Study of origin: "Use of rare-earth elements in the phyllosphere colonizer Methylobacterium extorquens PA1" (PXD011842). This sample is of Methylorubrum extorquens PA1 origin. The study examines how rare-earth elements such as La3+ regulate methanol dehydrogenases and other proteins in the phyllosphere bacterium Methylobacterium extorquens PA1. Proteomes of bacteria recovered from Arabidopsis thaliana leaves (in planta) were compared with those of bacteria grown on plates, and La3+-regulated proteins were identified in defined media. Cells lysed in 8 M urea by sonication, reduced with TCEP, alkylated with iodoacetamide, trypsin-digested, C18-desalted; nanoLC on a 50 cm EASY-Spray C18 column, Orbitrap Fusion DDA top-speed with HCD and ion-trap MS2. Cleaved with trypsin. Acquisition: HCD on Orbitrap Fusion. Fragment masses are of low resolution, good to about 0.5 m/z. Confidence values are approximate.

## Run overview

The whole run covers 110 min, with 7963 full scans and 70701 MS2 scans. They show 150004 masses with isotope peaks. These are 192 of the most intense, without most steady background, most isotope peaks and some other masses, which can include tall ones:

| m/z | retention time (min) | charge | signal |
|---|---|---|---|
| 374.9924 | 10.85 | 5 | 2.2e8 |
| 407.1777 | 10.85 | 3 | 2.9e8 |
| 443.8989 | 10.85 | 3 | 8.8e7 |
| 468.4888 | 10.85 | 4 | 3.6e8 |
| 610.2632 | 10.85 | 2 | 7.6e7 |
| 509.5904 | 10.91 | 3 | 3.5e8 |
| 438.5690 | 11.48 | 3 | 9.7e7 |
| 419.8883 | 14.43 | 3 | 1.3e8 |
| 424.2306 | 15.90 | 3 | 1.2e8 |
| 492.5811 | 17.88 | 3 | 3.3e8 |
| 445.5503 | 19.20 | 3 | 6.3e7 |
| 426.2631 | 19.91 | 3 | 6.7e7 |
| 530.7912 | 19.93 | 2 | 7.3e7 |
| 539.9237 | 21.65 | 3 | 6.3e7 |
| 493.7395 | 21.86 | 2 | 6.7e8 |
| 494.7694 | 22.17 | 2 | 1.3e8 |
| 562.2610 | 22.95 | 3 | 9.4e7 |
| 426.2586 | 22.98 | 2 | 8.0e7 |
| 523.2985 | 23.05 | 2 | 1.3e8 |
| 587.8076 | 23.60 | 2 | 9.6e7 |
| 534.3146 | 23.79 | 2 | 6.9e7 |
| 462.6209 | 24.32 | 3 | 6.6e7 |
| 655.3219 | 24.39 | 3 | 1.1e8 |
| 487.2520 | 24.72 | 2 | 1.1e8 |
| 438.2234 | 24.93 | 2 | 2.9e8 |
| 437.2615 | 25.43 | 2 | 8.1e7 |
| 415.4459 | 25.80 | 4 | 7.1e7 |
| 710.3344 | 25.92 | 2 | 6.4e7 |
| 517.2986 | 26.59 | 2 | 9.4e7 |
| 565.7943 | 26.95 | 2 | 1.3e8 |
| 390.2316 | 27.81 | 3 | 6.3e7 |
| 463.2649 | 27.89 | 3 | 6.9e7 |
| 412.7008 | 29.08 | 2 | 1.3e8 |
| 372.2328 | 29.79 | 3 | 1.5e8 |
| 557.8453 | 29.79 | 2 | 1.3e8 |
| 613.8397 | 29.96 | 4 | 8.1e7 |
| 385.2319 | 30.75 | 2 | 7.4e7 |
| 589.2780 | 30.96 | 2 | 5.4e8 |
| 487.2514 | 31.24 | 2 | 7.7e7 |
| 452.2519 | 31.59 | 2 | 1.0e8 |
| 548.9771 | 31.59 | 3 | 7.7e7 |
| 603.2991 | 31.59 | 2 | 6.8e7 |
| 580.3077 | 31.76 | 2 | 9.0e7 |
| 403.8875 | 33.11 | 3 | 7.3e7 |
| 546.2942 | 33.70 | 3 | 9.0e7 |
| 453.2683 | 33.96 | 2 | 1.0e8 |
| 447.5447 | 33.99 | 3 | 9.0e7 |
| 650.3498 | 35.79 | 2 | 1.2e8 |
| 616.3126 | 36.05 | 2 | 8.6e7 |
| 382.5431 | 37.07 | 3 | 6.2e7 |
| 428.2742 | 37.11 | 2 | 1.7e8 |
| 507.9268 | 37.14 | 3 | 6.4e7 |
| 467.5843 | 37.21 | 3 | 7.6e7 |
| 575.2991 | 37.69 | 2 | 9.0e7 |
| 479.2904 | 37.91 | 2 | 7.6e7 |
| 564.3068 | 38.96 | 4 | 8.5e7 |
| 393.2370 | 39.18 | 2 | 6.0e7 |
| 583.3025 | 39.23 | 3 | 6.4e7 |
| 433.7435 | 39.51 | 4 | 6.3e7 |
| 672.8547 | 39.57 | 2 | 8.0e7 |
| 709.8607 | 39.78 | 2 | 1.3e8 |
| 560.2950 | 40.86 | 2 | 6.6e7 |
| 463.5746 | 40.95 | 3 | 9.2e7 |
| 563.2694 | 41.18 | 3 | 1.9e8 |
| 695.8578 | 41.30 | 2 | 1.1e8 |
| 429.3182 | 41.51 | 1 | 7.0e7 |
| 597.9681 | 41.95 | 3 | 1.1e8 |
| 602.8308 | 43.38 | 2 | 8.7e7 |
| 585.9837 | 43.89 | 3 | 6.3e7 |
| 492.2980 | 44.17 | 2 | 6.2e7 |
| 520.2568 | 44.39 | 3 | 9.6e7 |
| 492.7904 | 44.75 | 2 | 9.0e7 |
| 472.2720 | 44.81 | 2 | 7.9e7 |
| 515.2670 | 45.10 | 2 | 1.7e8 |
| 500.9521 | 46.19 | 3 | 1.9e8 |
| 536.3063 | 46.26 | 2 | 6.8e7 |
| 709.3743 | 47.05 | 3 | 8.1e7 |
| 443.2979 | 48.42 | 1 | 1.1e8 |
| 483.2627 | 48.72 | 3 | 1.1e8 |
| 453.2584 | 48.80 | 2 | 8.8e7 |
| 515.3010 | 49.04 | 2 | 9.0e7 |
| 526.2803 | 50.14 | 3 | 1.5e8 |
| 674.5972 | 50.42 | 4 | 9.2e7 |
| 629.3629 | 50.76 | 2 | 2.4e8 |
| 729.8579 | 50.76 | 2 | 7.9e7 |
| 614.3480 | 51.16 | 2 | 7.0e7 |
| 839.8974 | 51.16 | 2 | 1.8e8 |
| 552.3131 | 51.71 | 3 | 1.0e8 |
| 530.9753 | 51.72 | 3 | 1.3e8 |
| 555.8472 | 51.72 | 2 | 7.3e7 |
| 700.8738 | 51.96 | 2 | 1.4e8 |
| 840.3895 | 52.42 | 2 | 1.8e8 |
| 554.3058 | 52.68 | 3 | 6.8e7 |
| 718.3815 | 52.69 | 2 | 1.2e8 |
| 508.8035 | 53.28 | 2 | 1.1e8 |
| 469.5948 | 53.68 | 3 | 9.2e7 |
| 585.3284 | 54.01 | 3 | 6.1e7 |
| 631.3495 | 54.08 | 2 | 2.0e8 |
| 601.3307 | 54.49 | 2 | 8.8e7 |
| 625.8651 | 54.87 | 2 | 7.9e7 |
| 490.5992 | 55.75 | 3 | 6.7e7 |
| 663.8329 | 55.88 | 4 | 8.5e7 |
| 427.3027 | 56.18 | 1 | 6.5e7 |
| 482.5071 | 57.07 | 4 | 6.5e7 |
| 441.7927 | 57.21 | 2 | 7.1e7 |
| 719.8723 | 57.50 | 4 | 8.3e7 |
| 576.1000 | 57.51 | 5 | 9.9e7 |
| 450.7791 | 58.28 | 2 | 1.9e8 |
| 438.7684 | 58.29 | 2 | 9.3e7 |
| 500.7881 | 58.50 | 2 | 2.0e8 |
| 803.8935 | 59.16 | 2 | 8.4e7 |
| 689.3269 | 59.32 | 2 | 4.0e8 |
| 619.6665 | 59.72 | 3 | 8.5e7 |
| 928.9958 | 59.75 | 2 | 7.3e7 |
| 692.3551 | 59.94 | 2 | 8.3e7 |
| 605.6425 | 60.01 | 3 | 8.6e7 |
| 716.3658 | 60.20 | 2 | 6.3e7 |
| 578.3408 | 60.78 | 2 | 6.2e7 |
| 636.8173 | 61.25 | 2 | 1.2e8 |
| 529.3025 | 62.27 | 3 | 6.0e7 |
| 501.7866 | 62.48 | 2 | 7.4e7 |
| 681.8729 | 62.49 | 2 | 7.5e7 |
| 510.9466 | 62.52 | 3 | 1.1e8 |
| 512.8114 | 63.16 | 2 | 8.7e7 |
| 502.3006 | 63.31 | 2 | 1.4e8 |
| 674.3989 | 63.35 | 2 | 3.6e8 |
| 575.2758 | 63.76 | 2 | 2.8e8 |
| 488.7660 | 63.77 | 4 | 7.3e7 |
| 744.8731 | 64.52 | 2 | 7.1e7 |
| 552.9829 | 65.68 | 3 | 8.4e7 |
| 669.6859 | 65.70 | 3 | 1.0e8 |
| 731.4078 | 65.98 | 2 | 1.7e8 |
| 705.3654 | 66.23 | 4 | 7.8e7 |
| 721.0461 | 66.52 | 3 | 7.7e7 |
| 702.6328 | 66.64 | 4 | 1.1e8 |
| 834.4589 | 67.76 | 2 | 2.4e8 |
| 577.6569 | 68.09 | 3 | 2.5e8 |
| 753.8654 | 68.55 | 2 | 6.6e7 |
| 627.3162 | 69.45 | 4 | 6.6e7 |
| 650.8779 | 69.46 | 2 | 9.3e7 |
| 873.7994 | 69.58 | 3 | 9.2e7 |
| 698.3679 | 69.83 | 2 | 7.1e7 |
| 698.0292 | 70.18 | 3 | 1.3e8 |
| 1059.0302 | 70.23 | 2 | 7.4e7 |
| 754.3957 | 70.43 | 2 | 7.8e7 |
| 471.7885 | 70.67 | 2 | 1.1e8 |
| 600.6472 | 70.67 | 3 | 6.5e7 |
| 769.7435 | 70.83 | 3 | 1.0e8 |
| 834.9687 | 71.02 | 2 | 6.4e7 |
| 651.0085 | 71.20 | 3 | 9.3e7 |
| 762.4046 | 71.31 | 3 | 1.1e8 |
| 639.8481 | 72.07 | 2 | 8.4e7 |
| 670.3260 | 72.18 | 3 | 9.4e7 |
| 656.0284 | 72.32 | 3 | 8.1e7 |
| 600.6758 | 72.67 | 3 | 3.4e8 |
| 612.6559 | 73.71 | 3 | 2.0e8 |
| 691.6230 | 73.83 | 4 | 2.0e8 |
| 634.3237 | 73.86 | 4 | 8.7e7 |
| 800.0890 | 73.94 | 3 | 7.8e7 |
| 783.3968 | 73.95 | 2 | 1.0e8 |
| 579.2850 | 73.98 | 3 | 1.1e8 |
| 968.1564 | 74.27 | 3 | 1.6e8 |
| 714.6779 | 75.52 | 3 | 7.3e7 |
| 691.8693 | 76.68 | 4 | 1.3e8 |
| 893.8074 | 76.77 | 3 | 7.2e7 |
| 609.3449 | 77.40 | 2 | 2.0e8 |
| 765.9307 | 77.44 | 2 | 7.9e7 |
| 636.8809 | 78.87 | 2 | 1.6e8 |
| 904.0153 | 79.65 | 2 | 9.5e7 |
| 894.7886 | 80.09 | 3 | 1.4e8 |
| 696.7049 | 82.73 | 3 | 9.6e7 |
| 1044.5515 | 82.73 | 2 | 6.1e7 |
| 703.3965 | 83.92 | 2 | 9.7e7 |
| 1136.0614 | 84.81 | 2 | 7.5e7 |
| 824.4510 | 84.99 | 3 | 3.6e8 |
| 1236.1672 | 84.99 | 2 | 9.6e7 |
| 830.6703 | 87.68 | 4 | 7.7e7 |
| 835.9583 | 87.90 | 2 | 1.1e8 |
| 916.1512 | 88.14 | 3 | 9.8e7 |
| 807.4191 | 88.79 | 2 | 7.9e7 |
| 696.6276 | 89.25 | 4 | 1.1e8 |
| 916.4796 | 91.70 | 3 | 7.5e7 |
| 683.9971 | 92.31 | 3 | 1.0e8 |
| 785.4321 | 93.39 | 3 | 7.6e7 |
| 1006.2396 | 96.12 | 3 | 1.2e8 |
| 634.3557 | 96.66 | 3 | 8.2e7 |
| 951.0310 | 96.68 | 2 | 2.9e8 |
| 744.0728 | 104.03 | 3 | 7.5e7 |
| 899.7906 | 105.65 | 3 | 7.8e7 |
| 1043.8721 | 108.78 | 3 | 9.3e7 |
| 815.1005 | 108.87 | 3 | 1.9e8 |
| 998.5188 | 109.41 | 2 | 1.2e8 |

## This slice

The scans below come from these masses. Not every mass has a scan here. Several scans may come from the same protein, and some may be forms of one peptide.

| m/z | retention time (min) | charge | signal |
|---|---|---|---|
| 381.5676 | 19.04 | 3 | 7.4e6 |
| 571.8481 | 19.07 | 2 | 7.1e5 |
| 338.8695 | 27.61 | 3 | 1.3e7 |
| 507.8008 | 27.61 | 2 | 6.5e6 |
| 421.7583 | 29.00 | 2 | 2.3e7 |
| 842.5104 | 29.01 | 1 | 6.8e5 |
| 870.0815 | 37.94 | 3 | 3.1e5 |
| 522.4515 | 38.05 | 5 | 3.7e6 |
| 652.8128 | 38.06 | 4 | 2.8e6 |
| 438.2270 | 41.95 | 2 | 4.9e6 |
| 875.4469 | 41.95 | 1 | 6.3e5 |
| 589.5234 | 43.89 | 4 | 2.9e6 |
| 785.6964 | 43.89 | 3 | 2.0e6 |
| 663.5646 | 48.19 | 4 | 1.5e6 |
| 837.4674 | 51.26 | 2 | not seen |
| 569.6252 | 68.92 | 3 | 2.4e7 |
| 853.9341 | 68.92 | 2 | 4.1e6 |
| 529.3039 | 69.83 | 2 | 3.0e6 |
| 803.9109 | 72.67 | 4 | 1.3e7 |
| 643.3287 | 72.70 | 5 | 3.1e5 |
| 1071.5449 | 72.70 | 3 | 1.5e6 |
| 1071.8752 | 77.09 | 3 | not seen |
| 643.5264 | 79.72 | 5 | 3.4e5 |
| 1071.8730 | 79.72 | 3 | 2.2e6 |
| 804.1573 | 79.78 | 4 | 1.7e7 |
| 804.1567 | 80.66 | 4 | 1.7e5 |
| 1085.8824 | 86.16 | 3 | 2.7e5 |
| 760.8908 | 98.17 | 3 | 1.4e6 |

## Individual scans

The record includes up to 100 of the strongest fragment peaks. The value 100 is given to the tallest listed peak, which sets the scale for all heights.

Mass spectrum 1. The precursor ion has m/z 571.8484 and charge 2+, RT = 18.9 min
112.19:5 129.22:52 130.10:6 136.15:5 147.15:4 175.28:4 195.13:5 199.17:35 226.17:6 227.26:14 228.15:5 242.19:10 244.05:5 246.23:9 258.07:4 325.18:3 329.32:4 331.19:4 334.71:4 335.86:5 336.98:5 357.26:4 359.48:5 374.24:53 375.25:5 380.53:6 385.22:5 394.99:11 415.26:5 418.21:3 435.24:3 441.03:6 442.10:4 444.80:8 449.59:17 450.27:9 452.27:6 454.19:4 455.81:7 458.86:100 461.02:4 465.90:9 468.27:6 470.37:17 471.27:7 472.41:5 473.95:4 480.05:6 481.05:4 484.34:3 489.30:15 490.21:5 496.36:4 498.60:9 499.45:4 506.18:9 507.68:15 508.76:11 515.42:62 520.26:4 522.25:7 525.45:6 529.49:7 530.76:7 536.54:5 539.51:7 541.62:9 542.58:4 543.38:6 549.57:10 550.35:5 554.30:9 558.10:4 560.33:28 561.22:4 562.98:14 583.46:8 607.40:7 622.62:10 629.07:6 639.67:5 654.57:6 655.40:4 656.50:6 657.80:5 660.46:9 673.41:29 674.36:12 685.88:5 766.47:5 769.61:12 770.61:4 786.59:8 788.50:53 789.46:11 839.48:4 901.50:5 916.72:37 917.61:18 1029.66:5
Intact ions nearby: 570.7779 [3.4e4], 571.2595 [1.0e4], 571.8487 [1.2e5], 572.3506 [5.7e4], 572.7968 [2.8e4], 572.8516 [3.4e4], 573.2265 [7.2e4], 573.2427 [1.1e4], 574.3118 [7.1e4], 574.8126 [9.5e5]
Peptide matches:
1. ILKDLADARK - very strong
Source protein: S-adenosylmethionine synthase (metK, A9W731, Methylorubrum extorquens)
Peak labels: 147.15: y1; 374.24: y3; 489.30: y4; 560.33: y5; 673.41: y6; 788.50: y7; 394.99: y7(2+); 916.72: y8; 458.86: y8(2+); 1029.66: y9; 515.42: y9(2+); 227.26: b2; 470.37: b4; 583.46: b5; 654.57: b6; 769.61: b7; 129.22: y1-18; 357.26: y3-17; 543.38: y5-17; 452.27: b4-18; 199.17: a2; 562.98: parent-18(2+); 375.25: y3 13C; 490.21: y4 13C; 561.22: y5 13C; 674.36: y6 13C; 770.61: b7 13C; 789.46: y7 13C; 917.61: y8 13C

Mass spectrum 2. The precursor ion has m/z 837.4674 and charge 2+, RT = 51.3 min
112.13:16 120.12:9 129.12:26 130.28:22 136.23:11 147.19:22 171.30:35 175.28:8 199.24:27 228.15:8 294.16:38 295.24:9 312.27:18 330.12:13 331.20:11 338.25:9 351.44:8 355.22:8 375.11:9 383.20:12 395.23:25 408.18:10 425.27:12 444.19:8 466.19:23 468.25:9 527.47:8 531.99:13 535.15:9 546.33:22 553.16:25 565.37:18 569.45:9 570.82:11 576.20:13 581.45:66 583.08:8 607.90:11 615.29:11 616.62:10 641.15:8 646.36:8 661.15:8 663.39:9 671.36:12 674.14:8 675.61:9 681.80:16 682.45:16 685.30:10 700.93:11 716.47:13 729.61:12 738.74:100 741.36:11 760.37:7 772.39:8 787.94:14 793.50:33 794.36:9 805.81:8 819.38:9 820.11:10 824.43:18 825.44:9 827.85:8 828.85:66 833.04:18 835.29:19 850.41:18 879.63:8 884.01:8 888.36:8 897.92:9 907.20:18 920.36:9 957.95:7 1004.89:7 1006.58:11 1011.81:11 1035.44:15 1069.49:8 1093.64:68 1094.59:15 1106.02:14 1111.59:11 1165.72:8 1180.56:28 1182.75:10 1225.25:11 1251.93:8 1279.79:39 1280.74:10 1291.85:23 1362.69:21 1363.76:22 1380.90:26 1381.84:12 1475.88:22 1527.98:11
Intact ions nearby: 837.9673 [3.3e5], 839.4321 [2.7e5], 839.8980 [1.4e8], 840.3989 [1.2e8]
Peptide matches:
1. VVIAGEVRGPDSVTFK - very strong
Source protein: S-adenosylmethionine synthase (metK, A9W731, Methylorubrum extorquens)
Peak labels: 147.19: y1; 294.16: y2; 395.23: y3; 581.45: y5; 793.50: y7; 850.41: y8; 1006.58: y9; 1291.85: y12; 646.36: y12(2+); 1362.69: y13; 1475.88: y14; 738.74: y14(2+); 199.24: b2; 312.27: b3; 383.20: b4; 569.45: b6; 1093.64: b11; 1279.79: b13; 1380.90: b14; 1527.98: b15; 129.12: y1-18; 1363.76: b14-17; 171.30: a2; 828.85: parent-18(2+); 120.12: imm. F; 794.36: y7 13C; 1094.59: b11 13C; 1280.74: b13 13C; 1381.84: b14 13C

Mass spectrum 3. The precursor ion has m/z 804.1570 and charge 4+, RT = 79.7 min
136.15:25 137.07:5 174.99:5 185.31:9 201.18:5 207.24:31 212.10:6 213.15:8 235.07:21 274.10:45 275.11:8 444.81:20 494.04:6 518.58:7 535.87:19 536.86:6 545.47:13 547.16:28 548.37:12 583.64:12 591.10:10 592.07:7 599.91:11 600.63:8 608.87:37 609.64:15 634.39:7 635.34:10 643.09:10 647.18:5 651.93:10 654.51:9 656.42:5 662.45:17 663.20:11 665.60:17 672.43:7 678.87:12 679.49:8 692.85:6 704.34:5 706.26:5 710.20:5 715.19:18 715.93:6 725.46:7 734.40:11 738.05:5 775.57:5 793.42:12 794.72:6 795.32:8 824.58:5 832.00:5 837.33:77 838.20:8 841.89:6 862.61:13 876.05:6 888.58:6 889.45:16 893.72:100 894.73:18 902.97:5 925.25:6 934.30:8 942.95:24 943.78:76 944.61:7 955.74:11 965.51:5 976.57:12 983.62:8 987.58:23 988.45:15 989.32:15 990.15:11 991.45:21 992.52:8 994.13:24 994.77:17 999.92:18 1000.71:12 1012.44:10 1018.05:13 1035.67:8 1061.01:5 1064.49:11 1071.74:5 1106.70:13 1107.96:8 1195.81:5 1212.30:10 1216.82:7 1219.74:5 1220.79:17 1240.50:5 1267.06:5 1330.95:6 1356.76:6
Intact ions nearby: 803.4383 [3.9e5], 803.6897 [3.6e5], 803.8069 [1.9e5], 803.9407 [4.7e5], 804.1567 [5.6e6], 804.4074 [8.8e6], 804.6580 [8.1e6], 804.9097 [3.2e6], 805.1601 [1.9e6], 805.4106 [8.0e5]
Peptide matches:
1. YAN(deam)GRPVEVTQIVLSTQHLDESLDSADVR - strong
Source protein: S-adenosylmethionine synthase (metK, A9W731, Methylorubrum extorquens)
Peak labels: 174.99: y1; 274.10: y2; 547.16: y5; 662.45: y6; 862.61: y8; 991.45: y9; 1106.70: y10; 1356.76: y12; 678.87: y12(2+); 793.42: y14(2+); 837.33: y15(2+); 893.72: y16(2+); 942.95: y17(2+); 999.92: y18(2+); 955.74: y26(3+); 994.13: y27(3+); 235.07: b2; 888.58: b8; 444.81: b8(2+); 987.58: b9; 608.87: b11(2+); 665.60: b12(2+); 715.19: b13(2+); 207.24: a2; 136.15: imm. Y; 988.45: b9 13C; 992.52: y9 13C

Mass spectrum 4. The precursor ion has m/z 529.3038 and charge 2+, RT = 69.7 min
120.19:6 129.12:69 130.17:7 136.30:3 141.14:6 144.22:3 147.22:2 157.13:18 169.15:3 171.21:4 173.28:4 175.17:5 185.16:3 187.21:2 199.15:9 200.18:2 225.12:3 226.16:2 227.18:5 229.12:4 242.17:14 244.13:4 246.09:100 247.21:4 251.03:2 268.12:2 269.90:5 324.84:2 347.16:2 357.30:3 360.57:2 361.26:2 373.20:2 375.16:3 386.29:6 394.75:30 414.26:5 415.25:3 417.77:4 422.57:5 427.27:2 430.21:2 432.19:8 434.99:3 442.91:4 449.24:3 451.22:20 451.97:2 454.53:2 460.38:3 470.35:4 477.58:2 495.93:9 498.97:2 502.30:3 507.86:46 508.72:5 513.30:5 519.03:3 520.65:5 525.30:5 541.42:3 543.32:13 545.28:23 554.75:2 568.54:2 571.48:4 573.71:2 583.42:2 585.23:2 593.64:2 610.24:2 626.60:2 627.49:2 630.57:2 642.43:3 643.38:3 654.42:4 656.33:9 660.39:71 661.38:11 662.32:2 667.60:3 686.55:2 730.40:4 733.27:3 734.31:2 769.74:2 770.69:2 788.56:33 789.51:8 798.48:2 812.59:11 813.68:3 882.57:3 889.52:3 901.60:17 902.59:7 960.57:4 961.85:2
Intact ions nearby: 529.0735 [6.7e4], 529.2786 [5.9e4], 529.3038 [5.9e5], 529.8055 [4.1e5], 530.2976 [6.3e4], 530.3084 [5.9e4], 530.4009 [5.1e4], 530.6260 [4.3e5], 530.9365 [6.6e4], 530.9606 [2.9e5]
Peptide matches:
1. (carb)-ILKDLADAR - strong
Source protein: S-adenosylmethionine synthase (metK, A9W731, Methylorubrum extorquens)
Peak labels: 175.17: y1; 246.09: y2; 361.26: y3; 432.19: y4; 545.28: y5; 660.39: y6; 788.56: y7; 394.75: y7(2+); 901.60: y8; 451.22: y8(2+); 157.13: b1; 513.30: b4; 812.59: b7; 414.26: y4-18; 129.12: a1; 242.17: a2; 661.38: y6 13C; 789.51: y7 13C; 813.68: b7 13C; 902.59: y8 13C

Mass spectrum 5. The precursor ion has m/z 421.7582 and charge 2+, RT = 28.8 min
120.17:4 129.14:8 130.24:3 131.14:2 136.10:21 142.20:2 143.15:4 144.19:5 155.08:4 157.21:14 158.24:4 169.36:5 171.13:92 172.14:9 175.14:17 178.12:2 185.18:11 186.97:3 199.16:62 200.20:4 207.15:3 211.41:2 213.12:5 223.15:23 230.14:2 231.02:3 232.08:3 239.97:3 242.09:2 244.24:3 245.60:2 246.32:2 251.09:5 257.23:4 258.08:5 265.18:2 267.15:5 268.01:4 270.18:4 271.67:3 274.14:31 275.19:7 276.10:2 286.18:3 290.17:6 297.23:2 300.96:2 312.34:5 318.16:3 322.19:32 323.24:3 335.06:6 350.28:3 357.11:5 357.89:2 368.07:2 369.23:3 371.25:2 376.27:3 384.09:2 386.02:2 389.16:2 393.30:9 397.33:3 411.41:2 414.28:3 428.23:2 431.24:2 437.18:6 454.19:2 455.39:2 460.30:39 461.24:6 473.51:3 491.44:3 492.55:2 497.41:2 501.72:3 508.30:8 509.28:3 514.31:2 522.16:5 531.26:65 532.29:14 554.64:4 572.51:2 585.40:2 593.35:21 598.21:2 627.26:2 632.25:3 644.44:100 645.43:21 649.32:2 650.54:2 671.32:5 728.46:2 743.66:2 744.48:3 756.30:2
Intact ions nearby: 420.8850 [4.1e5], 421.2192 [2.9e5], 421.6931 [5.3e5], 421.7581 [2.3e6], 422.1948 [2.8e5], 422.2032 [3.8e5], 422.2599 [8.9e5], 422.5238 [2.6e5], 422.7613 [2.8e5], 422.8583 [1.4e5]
Compared with scan 2, this peptide measures about 831.42 Da lighter. Recurring here: that scan's b2 and b3. Shifted by that mass: scan 2's y9 to 175.14 (y1 here), y12 to 460.30 (y4 here), y13 to 531.26 (y5 here), y14 to 644.44 (y6 here).
Peptide matches:
1. VVIAGEVR - very strong
Source protein: S-adenosylmethionine synthase (metK, A9W731, Methylorubrum extorquens)
Peak labels: 175.14: y1; 274.14: y2; 460.30: y4; 531.26: y5; 644.44: y6; 199.16: b2; 312.34: b3; 157.21: y1-18; 514.31: y5-17; 171.13: a2; 461.24: y4 13C; 532.29: y5 13C; 645.43: y6 13C

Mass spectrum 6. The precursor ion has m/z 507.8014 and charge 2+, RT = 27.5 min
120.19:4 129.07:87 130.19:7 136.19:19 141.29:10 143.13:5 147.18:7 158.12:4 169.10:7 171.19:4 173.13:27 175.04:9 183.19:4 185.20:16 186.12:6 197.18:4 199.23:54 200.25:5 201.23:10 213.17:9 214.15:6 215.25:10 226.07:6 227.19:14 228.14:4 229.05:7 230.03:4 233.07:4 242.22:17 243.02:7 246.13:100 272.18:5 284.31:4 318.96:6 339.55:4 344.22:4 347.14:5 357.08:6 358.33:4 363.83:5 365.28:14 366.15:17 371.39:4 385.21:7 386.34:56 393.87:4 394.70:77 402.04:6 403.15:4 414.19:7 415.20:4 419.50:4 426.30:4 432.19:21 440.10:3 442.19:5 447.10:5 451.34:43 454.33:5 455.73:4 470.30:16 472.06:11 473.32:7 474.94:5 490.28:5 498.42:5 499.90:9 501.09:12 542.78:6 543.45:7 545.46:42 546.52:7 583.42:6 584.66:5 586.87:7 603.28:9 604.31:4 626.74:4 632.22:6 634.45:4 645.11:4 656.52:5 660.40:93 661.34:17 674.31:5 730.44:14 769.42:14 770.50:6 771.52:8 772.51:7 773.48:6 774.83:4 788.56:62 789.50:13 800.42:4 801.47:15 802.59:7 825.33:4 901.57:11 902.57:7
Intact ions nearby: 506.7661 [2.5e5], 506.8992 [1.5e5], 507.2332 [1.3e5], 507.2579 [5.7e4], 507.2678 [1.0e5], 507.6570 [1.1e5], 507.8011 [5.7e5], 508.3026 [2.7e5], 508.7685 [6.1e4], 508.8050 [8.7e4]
Compared with scan 4, the neutral mass is about 43.00 Da lighter. The peaks in common include that scan's y2, y4, y5, y6, y7, y7(2+), y8 and y8(2+). Moved by the same mass: scan 4's b4 to 470.30, b7 to 769.42.
Peptide matches:
1. ILKDLADAR - very strong
Source protein: S-adenosylmethionine synthase (metK, A9W731, Methylorubrum extorquens)
Peak labels: 175.04: y1; 246.13: y2; 432.19: y4; 545.46: y5; 660.40: y6; 788.56: y7; 394.70: y7(2+); 901.57: y8; 451.34: y8(2+); 227.19: b2; 470.30: b4; 583.42: b5; 769.42: b7; 158.12: y1-17; 344.22: y3-17; 414.19: y4-18; 199.23: a2; 546.52: y5 13C; 661.34: y6 13C; 789.50: y7 13C; 902.57: y8 13C

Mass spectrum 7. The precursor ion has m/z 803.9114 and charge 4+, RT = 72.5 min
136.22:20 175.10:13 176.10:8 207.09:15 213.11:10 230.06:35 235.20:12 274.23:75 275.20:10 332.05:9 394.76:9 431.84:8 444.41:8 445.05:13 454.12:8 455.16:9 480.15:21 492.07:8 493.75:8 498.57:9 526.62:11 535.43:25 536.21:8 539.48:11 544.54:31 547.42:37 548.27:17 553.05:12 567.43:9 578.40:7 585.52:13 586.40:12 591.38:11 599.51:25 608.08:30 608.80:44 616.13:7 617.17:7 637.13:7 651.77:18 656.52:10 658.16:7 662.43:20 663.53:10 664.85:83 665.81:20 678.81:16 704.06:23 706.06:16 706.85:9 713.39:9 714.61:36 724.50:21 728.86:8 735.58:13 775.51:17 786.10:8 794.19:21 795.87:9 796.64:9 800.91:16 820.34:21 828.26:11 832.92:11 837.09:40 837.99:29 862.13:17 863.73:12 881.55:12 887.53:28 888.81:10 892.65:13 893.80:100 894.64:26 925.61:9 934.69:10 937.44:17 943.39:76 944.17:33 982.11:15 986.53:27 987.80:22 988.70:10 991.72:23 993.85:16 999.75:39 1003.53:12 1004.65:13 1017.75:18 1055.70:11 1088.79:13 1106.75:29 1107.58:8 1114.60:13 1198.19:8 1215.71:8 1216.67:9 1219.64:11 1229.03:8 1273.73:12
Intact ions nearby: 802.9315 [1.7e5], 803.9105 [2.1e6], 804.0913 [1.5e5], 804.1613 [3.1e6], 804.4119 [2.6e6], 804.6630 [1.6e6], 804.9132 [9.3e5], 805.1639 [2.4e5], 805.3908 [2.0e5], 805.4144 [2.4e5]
Compared with scan 3, this peptide measures about 0.98 Da lighter. The peaks in common include that scan's y5, y6, y9, y10, y15(2+), y16(2+), y17(2+) and y18(2+).
Peptide matches:
1. YANGRPVEVTQIVLSTQHLDESLDSADVR - very strong
Source protein: S-adenosylmethionine synthase (metK, A9W731, Methylorubrum extorquens)
Peak labels: 175.10: y1; 274.23: y2; 547.42: y5; 662.43: y6; 775.51: y7; 431.84: y8(2+); 991.72: y9; 1106.75: y10; 1219.64: y11; 837.09: y15(2+); 893.80: y16(2+); 943.39: y17(2+); 999.75: y18(2+); 235.20: b2; 887.53: b8; 444.41: b8(2+); 986.53: b9; 493.75: b9(2+); 544.54: b10(2+); 1215.71: b11; 608.80: b11(2+); 664.85: b12(2+); 714.61: b13(2+); 136.22: imm. Y; 548.27: y5 13C; 663.53: y6 13C; 1107.58: y10 13C

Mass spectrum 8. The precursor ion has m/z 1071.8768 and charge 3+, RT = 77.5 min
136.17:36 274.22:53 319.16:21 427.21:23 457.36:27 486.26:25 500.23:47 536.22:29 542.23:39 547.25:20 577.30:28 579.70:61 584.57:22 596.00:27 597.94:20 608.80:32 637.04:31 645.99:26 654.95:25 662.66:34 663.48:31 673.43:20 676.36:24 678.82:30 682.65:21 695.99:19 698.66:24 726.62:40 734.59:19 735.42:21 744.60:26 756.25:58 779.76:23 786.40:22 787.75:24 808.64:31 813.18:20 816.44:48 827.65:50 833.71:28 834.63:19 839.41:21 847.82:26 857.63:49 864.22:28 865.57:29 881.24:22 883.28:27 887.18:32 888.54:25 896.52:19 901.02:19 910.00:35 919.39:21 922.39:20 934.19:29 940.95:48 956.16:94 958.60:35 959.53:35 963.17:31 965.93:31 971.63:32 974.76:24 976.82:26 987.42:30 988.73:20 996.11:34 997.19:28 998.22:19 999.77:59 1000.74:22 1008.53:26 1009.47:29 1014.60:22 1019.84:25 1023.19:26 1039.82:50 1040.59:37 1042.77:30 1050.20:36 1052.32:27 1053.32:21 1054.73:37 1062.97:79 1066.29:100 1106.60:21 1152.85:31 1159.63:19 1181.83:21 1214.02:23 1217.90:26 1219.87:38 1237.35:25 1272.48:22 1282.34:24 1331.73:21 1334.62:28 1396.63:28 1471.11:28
Peptide matches: unknown

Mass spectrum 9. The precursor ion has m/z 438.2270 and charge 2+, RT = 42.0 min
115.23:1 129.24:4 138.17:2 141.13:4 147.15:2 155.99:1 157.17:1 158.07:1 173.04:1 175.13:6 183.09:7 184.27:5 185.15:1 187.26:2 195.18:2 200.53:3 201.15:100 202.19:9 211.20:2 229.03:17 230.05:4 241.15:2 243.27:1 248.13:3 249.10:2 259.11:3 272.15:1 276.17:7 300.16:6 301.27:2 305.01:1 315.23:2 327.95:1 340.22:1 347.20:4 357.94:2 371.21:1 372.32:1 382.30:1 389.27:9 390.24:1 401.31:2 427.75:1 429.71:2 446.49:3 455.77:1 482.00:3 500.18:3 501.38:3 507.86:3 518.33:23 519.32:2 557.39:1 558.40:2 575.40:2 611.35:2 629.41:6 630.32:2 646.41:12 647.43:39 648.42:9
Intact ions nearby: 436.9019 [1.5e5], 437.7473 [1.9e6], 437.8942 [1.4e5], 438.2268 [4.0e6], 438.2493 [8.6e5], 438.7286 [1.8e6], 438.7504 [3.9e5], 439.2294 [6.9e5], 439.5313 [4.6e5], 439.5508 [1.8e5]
Peptide matches:
1. DLEELTR - strong
Source protein: S-adenosylmethionine synthase (metK, A9W731, Methylorubrum extorquens)
Peak labels: 175.13: y1; 276.17: y2; 389.27: y3; 518.33: y4; 647.43: y5; 229.03: b2; 259.11: y2-17; 501.38: y4-17; 629.41: y5-18; 201.15: a2; 390.24: y3 13C; 519.32: y4 13C; 648.42: y5 13C

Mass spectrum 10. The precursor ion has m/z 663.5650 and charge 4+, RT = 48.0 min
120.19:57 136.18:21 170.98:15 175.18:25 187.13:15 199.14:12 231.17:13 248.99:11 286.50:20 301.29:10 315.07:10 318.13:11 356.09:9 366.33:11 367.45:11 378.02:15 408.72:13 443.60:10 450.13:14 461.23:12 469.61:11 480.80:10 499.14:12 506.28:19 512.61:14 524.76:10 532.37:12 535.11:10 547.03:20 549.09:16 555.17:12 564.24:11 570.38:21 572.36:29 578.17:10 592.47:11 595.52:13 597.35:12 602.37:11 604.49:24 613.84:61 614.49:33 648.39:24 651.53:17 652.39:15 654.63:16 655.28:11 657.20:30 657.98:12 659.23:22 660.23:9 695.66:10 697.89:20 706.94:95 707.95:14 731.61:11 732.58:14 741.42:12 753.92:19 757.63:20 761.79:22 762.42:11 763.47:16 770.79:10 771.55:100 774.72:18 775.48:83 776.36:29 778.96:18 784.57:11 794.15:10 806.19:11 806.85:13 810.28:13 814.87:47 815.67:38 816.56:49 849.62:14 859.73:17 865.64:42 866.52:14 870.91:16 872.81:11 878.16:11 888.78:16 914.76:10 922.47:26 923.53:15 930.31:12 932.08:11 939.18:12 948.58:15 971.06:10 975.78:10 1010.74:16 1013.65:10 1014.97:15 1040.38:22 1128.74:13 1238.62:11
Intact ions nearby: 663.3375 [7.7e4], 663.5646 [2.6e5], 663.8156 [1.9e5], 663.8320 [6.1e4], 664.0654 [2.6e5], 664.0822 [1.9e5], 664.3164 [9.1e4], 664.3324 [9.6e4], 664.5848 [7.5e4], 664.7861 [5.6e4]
Peptide matches: unassigned

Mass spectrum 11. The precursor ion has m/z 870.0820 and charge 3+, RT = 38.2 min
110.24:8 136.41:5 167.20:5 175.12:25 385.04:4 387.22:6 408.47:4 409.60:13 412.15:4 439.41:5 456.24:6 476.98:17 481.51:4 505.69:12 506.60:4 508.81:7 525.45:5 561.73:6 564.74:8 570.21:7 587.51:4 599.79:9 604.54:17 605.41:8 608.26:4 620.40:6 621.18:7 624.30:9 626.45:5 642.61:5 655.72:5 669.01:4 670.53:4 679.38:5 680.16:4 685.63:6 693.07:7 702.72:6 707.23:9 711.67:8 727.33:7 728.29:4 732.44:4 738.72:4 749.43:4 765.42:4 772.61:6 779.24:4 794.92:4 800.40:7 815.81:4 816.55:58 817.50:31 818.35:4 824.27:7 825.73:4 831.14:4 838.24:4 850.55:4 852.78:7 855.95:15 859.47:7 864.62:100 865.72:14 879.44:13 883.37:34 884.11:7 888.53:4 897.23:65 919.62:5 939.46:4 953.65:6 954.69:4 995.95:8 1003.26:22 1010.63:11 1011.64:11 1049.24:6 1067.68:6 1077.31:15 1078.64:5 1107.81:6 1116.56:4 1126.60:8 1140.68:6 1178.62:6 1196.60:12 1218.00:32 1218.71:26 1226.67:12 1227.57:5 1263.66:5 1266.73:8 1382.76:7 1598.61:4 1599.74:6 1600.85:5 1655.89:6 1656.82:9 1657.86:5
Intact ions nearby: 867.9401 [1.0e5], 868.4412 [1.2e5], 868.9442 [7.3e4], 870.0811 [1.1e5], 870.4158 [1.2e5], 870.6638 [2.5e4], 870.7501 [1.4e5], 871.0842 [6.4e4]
Peptide matches:
1. PRSDYLFTSESVSEGHPDKVSDR - very strong
Source protein: S-adenosylmethionine synthase (metK, A9W731, Methylorubrum extorquens)
Peak labels: 175.12: y1; 604.54: y5; 816.55: y7; 953.65: y8; 1010.63: y9; 505.69: y9(2+); 1226.67: y11; 409.60: y11(3+); 707.23: y13(2+); 1077.31: y19(2+); 456.24: b4; 732.44: b6; 879.44: b7; 1067.68: b9; 1196.60: b10; 642.61: b11(2+); 1382.76: b12; 1655.89: b15; 897.23: b16(2+); 1003.26: b18(2+); 1116.56: b20(2+); 1218.00: b22(2+); 110.24: imm. H; 605.41: y5 13C; 817.50: y7 13C; 954.69: y8 13C; 1227.57: y11 13C

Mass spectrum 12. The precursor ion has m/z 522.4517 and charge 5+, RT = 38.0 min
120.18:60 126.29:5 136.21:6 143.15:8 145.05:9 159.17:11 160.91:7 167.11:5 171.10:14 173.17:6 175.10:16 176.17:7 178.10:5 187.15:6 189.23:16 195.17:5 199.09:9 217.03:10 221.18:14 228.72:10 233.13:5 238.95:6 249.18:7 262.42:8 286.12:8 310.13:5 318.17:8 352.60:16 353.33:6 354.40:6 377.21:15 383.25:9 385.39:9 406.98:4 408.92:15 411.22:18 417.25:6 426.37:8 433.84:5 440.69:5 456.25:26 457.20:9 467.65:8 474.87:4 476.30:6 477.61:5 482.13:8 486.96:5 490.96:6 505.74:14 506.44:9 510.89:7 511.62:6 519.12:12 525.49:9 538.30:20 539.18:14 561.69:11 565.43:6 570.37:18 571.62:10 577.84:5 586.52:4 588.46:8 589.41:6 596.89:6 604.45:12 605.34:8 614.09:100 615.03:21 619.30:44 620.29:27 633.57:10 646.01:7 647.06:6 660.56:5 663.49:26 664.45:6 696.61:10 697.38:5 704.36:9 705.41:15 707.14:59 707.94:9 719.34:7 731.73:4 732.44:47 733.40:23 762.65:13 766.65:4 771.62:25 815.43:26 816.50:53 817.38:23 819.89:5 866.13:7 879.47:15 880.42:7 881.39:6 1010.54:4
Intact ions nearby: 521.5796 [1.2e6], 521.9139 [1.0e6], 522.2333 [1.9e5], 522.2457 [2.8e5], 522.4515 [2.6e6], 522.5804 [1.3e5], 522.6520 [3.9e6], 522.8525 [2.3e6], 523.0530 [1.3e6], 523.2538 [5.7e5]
The same neutral mass as scan 11, at another charge and at about the same time. The peaks in common include that scan's b6, b7, y1, y5, y7, y9, y9(2+) and y13(2+).
Peptide matches:
1. PRSDYLFTSESVSEGHPDKVSDR - very strong
Source protein: S-adenosylmethionine synthase (metK, A9W731, Methylorubrum extorquens)
Peak labels: 175.10: y1; 377.21: y3; 189.23: y3(2+); 476.30: y4; 604.45: y5; 719.34: y6; 816.50: y7; 408.92: y7(2+); 1010.54: y9; 505.74: y9(2+); 570.37: y10(2+); 614.09: y11(2+); 663.49: y12(2+); 707.14: y13(2+); 771.62: y14(2+); 171.10: b3(2+); 456.25: b4; 228.72: b4(2+); 619.30: b5; 310.13: b5(2+); 732.44: b6; 879.47: b7; 704.36: a6; 519.12: parent-18(5+); 120.18: imm. F; 136.21: imm. Y; 457.20: b4 13C; 733.40: b6 13C; 817.38: y7 13C; 880.42: b7 13C

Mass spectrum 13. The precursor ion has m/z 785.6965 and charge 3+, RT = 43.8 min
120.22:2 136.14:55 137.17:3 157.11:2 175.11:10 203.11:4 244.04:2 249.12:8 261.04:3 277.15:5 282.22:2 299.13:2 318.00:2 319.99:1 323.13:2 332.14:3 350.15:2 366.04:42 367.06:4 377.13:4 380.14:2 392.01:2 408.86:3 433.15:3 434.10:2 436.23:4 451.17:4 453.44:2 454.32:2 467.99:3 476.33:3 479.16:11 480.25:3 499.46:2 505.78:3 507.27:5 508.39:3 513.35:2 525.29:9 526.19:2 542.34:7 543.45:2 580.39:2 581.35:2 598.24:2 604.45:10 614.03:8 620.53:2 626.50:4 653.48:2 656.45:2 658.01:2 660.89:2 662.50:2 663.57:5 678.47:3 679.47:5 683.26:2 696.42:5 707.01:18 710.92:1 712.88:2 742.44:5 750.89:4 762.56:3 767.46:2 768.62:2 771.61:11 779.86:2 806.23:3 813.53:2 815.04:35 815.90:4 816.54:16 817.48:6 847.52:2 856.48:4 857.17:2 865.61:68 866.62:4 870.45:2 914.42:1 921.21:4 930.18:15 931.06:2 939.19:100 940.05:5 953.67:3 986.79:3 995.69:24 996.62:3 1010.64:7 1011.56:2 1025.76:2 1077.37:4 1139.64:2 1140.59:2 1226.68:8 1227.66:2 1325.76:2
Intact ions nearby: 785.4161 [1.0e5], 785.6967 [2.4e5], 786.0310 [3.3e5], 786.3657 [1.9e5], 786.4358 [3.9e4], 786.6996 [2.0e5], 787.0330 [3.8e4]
Relative to scan 12, this peptide measures about 253.15 Da lighter. Recurring here: that scan's y4, y5, y7, y9, y11(2+), y12(2+), y13(2+) and y14(2+). Moved by the same mass: scan 12's b4 to 203.11 (b2 here), b5 to 366.04 (b3 here), b6 to 479.16 (b4 here).
Peptide matches:
1. SDYLFTSESVSEGHPDKVSDR - very strong
Source protein: S-adenosylmethionine synthase (metK, A9W731, Methylorubrum extorquens)
Peak labels: 476.33: y4; 604.45: y5; 816.54: y7; 953.67: y8; 1010.64: y9; 1139.64: y10; 1226.68: y11; 614.03: y11(2+); 1325.76: y12; 663.57: y12(2+); 707.01: y13(2+); 771.61: y14(2+); 815.04: y15(2+); 865.61: y16(2+); 939.19: y17(2+); 995.69: y18(2+); 203.11: b2; 366.04: b3; 479.16: b4; 930.18: y17-18(2+); 175.11: y1 or a2; 136.14: imm. Y; 367.06: b3 13C; 480.25: b4 13C; 817.48: y7 13C; 1011.56: y9 13C; 1227.66: y11 13C

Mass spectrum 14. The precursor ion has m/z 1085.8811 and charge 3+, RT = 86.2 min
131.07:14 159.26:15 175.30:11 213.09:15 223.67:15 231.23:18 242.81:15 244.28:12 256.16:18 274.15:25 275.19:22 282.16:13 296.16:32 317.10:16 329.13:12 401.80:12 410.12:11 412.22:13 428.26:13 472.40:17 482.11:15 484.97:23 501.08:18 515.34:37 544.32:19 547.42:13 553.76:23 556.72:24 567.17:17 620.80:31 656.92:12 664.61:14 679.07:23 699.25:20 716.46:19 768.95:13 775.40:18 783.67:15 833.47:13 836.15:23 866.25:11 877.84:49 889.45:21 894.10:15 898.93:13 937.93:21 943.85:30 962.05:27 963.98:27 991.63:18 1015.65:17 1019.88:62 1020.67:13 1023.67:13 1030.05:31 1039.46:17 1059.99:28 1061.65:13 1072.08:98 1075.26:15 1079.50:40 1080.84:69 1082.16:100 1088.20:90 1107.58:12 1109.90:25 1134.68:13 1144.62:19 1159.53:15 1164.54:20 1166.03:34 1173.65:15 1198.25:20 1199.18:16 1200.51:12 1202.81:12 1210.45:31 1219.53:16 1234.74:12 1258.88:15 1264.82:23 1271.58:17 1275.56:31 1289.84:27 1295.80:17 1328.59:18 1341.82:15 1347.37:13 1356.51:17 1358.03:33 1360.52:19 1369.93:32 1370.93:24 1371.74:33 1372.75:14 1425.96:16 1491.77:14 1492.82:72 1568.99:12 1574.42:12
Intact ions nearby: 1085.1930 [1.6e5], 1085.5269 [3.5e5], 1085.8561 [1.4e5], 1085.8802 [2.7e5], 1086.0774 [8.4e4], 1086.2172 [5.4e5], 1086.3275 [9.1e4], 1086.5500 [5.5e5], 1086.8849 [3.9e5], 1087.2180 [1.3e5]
Peptide matches: no reliable match

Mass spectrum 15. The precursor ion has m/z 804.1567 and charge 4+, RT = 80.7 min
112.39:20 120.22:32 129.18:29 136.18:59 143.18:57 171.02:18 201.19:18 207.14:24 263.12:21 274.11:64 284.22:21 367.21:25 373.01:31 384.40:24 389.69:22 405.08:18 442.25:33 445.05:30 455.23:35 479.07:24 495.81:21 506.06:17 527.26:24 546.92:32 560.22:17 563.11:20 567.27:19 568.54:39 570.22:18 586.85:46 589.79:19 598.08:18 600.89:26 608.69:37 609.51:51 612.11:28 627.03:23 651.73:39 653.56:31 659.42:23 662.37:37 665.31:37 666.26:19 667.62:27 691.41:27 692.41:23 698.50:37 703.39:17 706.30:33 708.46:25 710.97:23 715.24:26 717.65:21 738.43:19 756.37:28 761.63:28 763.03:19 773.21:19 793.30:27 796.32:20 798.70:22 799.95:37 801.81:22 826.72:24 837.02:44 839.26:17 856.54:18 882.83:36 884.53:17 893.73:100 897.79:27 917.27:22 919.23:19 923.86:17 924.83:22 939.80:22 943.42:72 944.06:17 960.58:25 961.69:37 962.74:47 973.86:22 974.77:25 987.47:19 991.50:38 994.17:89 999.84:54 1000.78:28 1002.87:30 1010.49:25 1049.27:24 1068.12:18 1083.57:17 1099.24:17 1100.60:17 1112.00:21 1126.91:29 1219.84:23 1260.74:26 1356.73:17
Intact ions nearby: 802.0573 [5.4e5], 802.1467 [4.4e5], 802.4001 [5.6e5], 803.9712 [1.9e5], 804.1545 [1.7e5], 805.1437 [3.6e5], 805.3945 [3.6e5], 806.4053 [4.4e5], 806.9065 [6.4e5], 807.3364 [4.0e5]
Same precursor as scan 3. Shared peaks include scan 3's y9, y12, y14(2+), y15(2+), y16(2+), y17(2+), y18(2+) and y27(3+).
Peptide matches:
1. YAN(deam)GRPVEVTQIVLSTQHLDESLDSADVR - strong
Source protein: S-adenosylmethionine synthase (metK, A9W731, Methylorubrum extorquens)
Peak labels: 274.11: y2; 662.37: y6; 991.50: y9; 1356.73: y12; 793.30: y14(2+); 837.02: y15(2+); 893.73: y16(2+); 943.42: y17(2+); 999.84: y18(2+); 994.17: y27(3+); 563.11: b5; 445.05: b8(2+); 987.47: b9; 608.69: b11(2+); 665.31: b12(2+); 1112.00: b20(2+); 856.54: b16-18(2+); 207.14: a2; 799.95: parent-18(4+); 136.18: imm. Y

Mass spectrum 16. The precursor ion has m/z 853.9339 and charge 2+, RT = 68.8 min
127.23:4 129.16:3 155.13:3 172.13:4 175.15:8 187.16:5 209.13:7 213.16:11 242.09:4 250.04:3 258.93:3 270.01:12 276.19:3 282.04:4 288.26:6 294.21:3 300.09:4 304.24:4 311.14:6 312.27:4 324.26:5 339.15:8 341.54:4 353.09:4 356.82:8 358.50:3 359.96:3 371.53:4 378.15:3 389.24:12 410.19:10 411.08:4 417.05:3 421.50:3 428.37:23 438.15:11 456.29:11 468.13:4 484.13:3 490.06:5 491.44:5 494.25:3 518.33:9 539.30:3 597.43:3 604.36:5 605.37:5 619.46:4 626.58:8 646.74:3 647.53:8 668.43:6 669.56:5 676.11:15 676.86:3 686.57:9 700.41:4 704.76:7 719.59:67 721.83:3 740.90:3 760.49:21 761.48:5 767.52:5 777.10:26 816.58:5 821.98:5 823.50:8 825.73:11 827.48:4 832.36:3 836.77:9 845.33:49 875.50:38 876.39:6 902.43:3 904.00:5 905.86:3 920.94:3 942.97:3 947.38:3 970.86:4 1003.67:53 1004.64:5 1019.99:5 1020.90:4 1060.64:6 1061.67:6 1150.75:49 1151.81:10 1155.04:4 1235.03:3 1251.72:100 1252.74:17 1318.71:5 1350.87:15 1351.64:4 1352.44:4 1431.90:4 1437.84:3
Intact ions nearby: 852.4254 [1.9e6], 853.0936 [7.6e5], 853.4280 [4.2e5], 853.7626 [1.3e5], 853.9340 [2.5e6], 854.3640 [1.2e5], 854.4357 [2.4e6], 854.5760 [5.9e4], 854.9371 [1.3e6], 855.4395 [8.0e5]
Compared with scan 9, this peptide measures about 831.41 Da heavier. Recurring here: scan 9's y1, y2, y3, y4 and y5. Shifted by that mass: scan 9's b2 to 1060.64 (b10 here).
Peptide matches:
1. GPDSVTFKDLEELTR - very strong
Source protein: S-adenosylmethionine synthase (metK, A9W731, Methylorubrum extorquens)
Peak labels: 175.15: y1; 276.19: y2; 389.24: y3; 518.33: y4; 647.53: y5; 760.49: y6; 875.50: y7; 1003.67: y8; 1150.75: y9; 1251.72: y10; 1350.87: y11; 676.11: y11(2+); 1437.84: y12; 719.59: y12(2+); 777.10: y13(2+); 825.73: y14(2+); 155.13: b2; 270.01: b3; 456.29: b5; 1060.64: b10; 1318.71: b12; 1431.90: b13; 339.15: b4-18; 539.30: b6-18; 127.23: a2; 242.09: a3; 428.37: a5; 438.15: b5-18 or y7(2+); 845.33: parent-18(2+); 761.48: y6 13C; 876.39: y7 13C; 1004.64: y8 13C; 1151.81: y9 13C; 1252.74: y10 13C

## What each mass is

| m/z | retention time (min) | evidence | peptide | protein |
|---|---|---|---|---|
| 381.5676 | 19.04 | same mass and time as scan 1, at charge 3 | ILKDLADARK | metK |
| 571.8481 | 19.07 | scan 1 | ILKDLADARK | metK |
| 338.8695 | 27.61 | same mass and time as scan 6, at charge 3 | ILKDLADAR | metK |
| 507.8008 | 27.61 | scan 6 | ILKDLADAR | metK |
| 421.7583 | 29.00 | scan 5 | VVIAGEVR | metK |
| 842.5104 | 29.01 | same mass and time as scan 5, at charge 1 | VVIAGEVR | metK |
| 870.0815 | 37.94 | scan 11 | PRSDYLFTSESVSEGHPDKVSDR | metK |
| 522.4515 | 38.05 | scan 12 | PRSDYLFTSESVSEGHPDKVSDR | metK |
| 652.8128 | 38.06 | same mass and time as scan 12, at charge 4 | PRSDYLFTSESVSEGHPDKVSDR | metK |
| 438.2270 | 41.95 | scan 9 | DLEELTR | metK |
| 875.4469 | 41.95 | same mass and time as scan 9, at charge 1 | DLEELTR | metK |
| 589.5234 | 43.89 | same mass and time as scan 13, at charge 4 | SDYLFTSESVSEGHPDKVSDR | metK |
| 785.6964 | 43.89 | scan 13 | SDYLFTSESVSEGHPDKVSDR | metK |
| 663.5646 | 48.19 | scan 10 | unknown | - |
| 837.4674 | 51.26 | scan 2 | VVIAGEVRGPDSVTFK | metK |
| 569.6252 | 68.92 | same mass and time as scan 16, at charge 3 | GPDSVTFKDLEELTR | metK |
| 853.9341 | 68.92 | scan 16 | GPDSVTFKDLEELTR | metK |
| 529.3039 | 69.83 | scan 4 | (carb)-ILKDLADAR | metK |
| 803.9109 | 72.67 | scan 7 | YANGRPVEVTQIVLSTQHLDESLDSADVR | metK |
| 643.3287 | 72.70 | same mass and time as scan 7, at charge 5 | YANGRPVEVTQIVLSTQHLDESLDSADVR | metK |
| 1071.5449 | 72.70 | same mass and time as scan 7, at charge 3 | YANGRPVEVTQIVLSTQHLDESLDSADVR | metK |
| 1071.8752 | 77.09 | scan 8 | unknown | - |
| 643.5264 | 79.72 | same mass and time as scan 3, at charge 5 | YAN(deam)GRPVEVTQIVLSTQHLDESLDSADVR | metK |
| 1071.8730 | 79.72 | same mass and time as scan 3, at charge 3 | YAN(deam)GRPVEVTQIVLSTQHLDESLDSADVR | metK |
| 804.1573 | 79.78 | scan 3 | YAN(deam)GRPVEVTQIVLSTQHLDESLDSADVR | metK |
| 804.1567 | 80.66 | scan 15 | YAN(deam)GRPVEVTQIVLSTQHLDESLDSADVR | metK |
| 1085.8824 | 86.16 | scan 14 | unknown | - |
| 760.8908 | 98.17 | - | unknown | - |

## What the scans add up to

- Scans 1, 2, 3, 4, 5, 6, 7, 9, 11, 12, 13, 15 and 16: 9 peptides of S-adenosylmethionine synthase (metK, A9W731, Methylorubrum extorquens). These scans cover residues 2-24, 53-75, 148-157 and 178-206 of its 391 residues.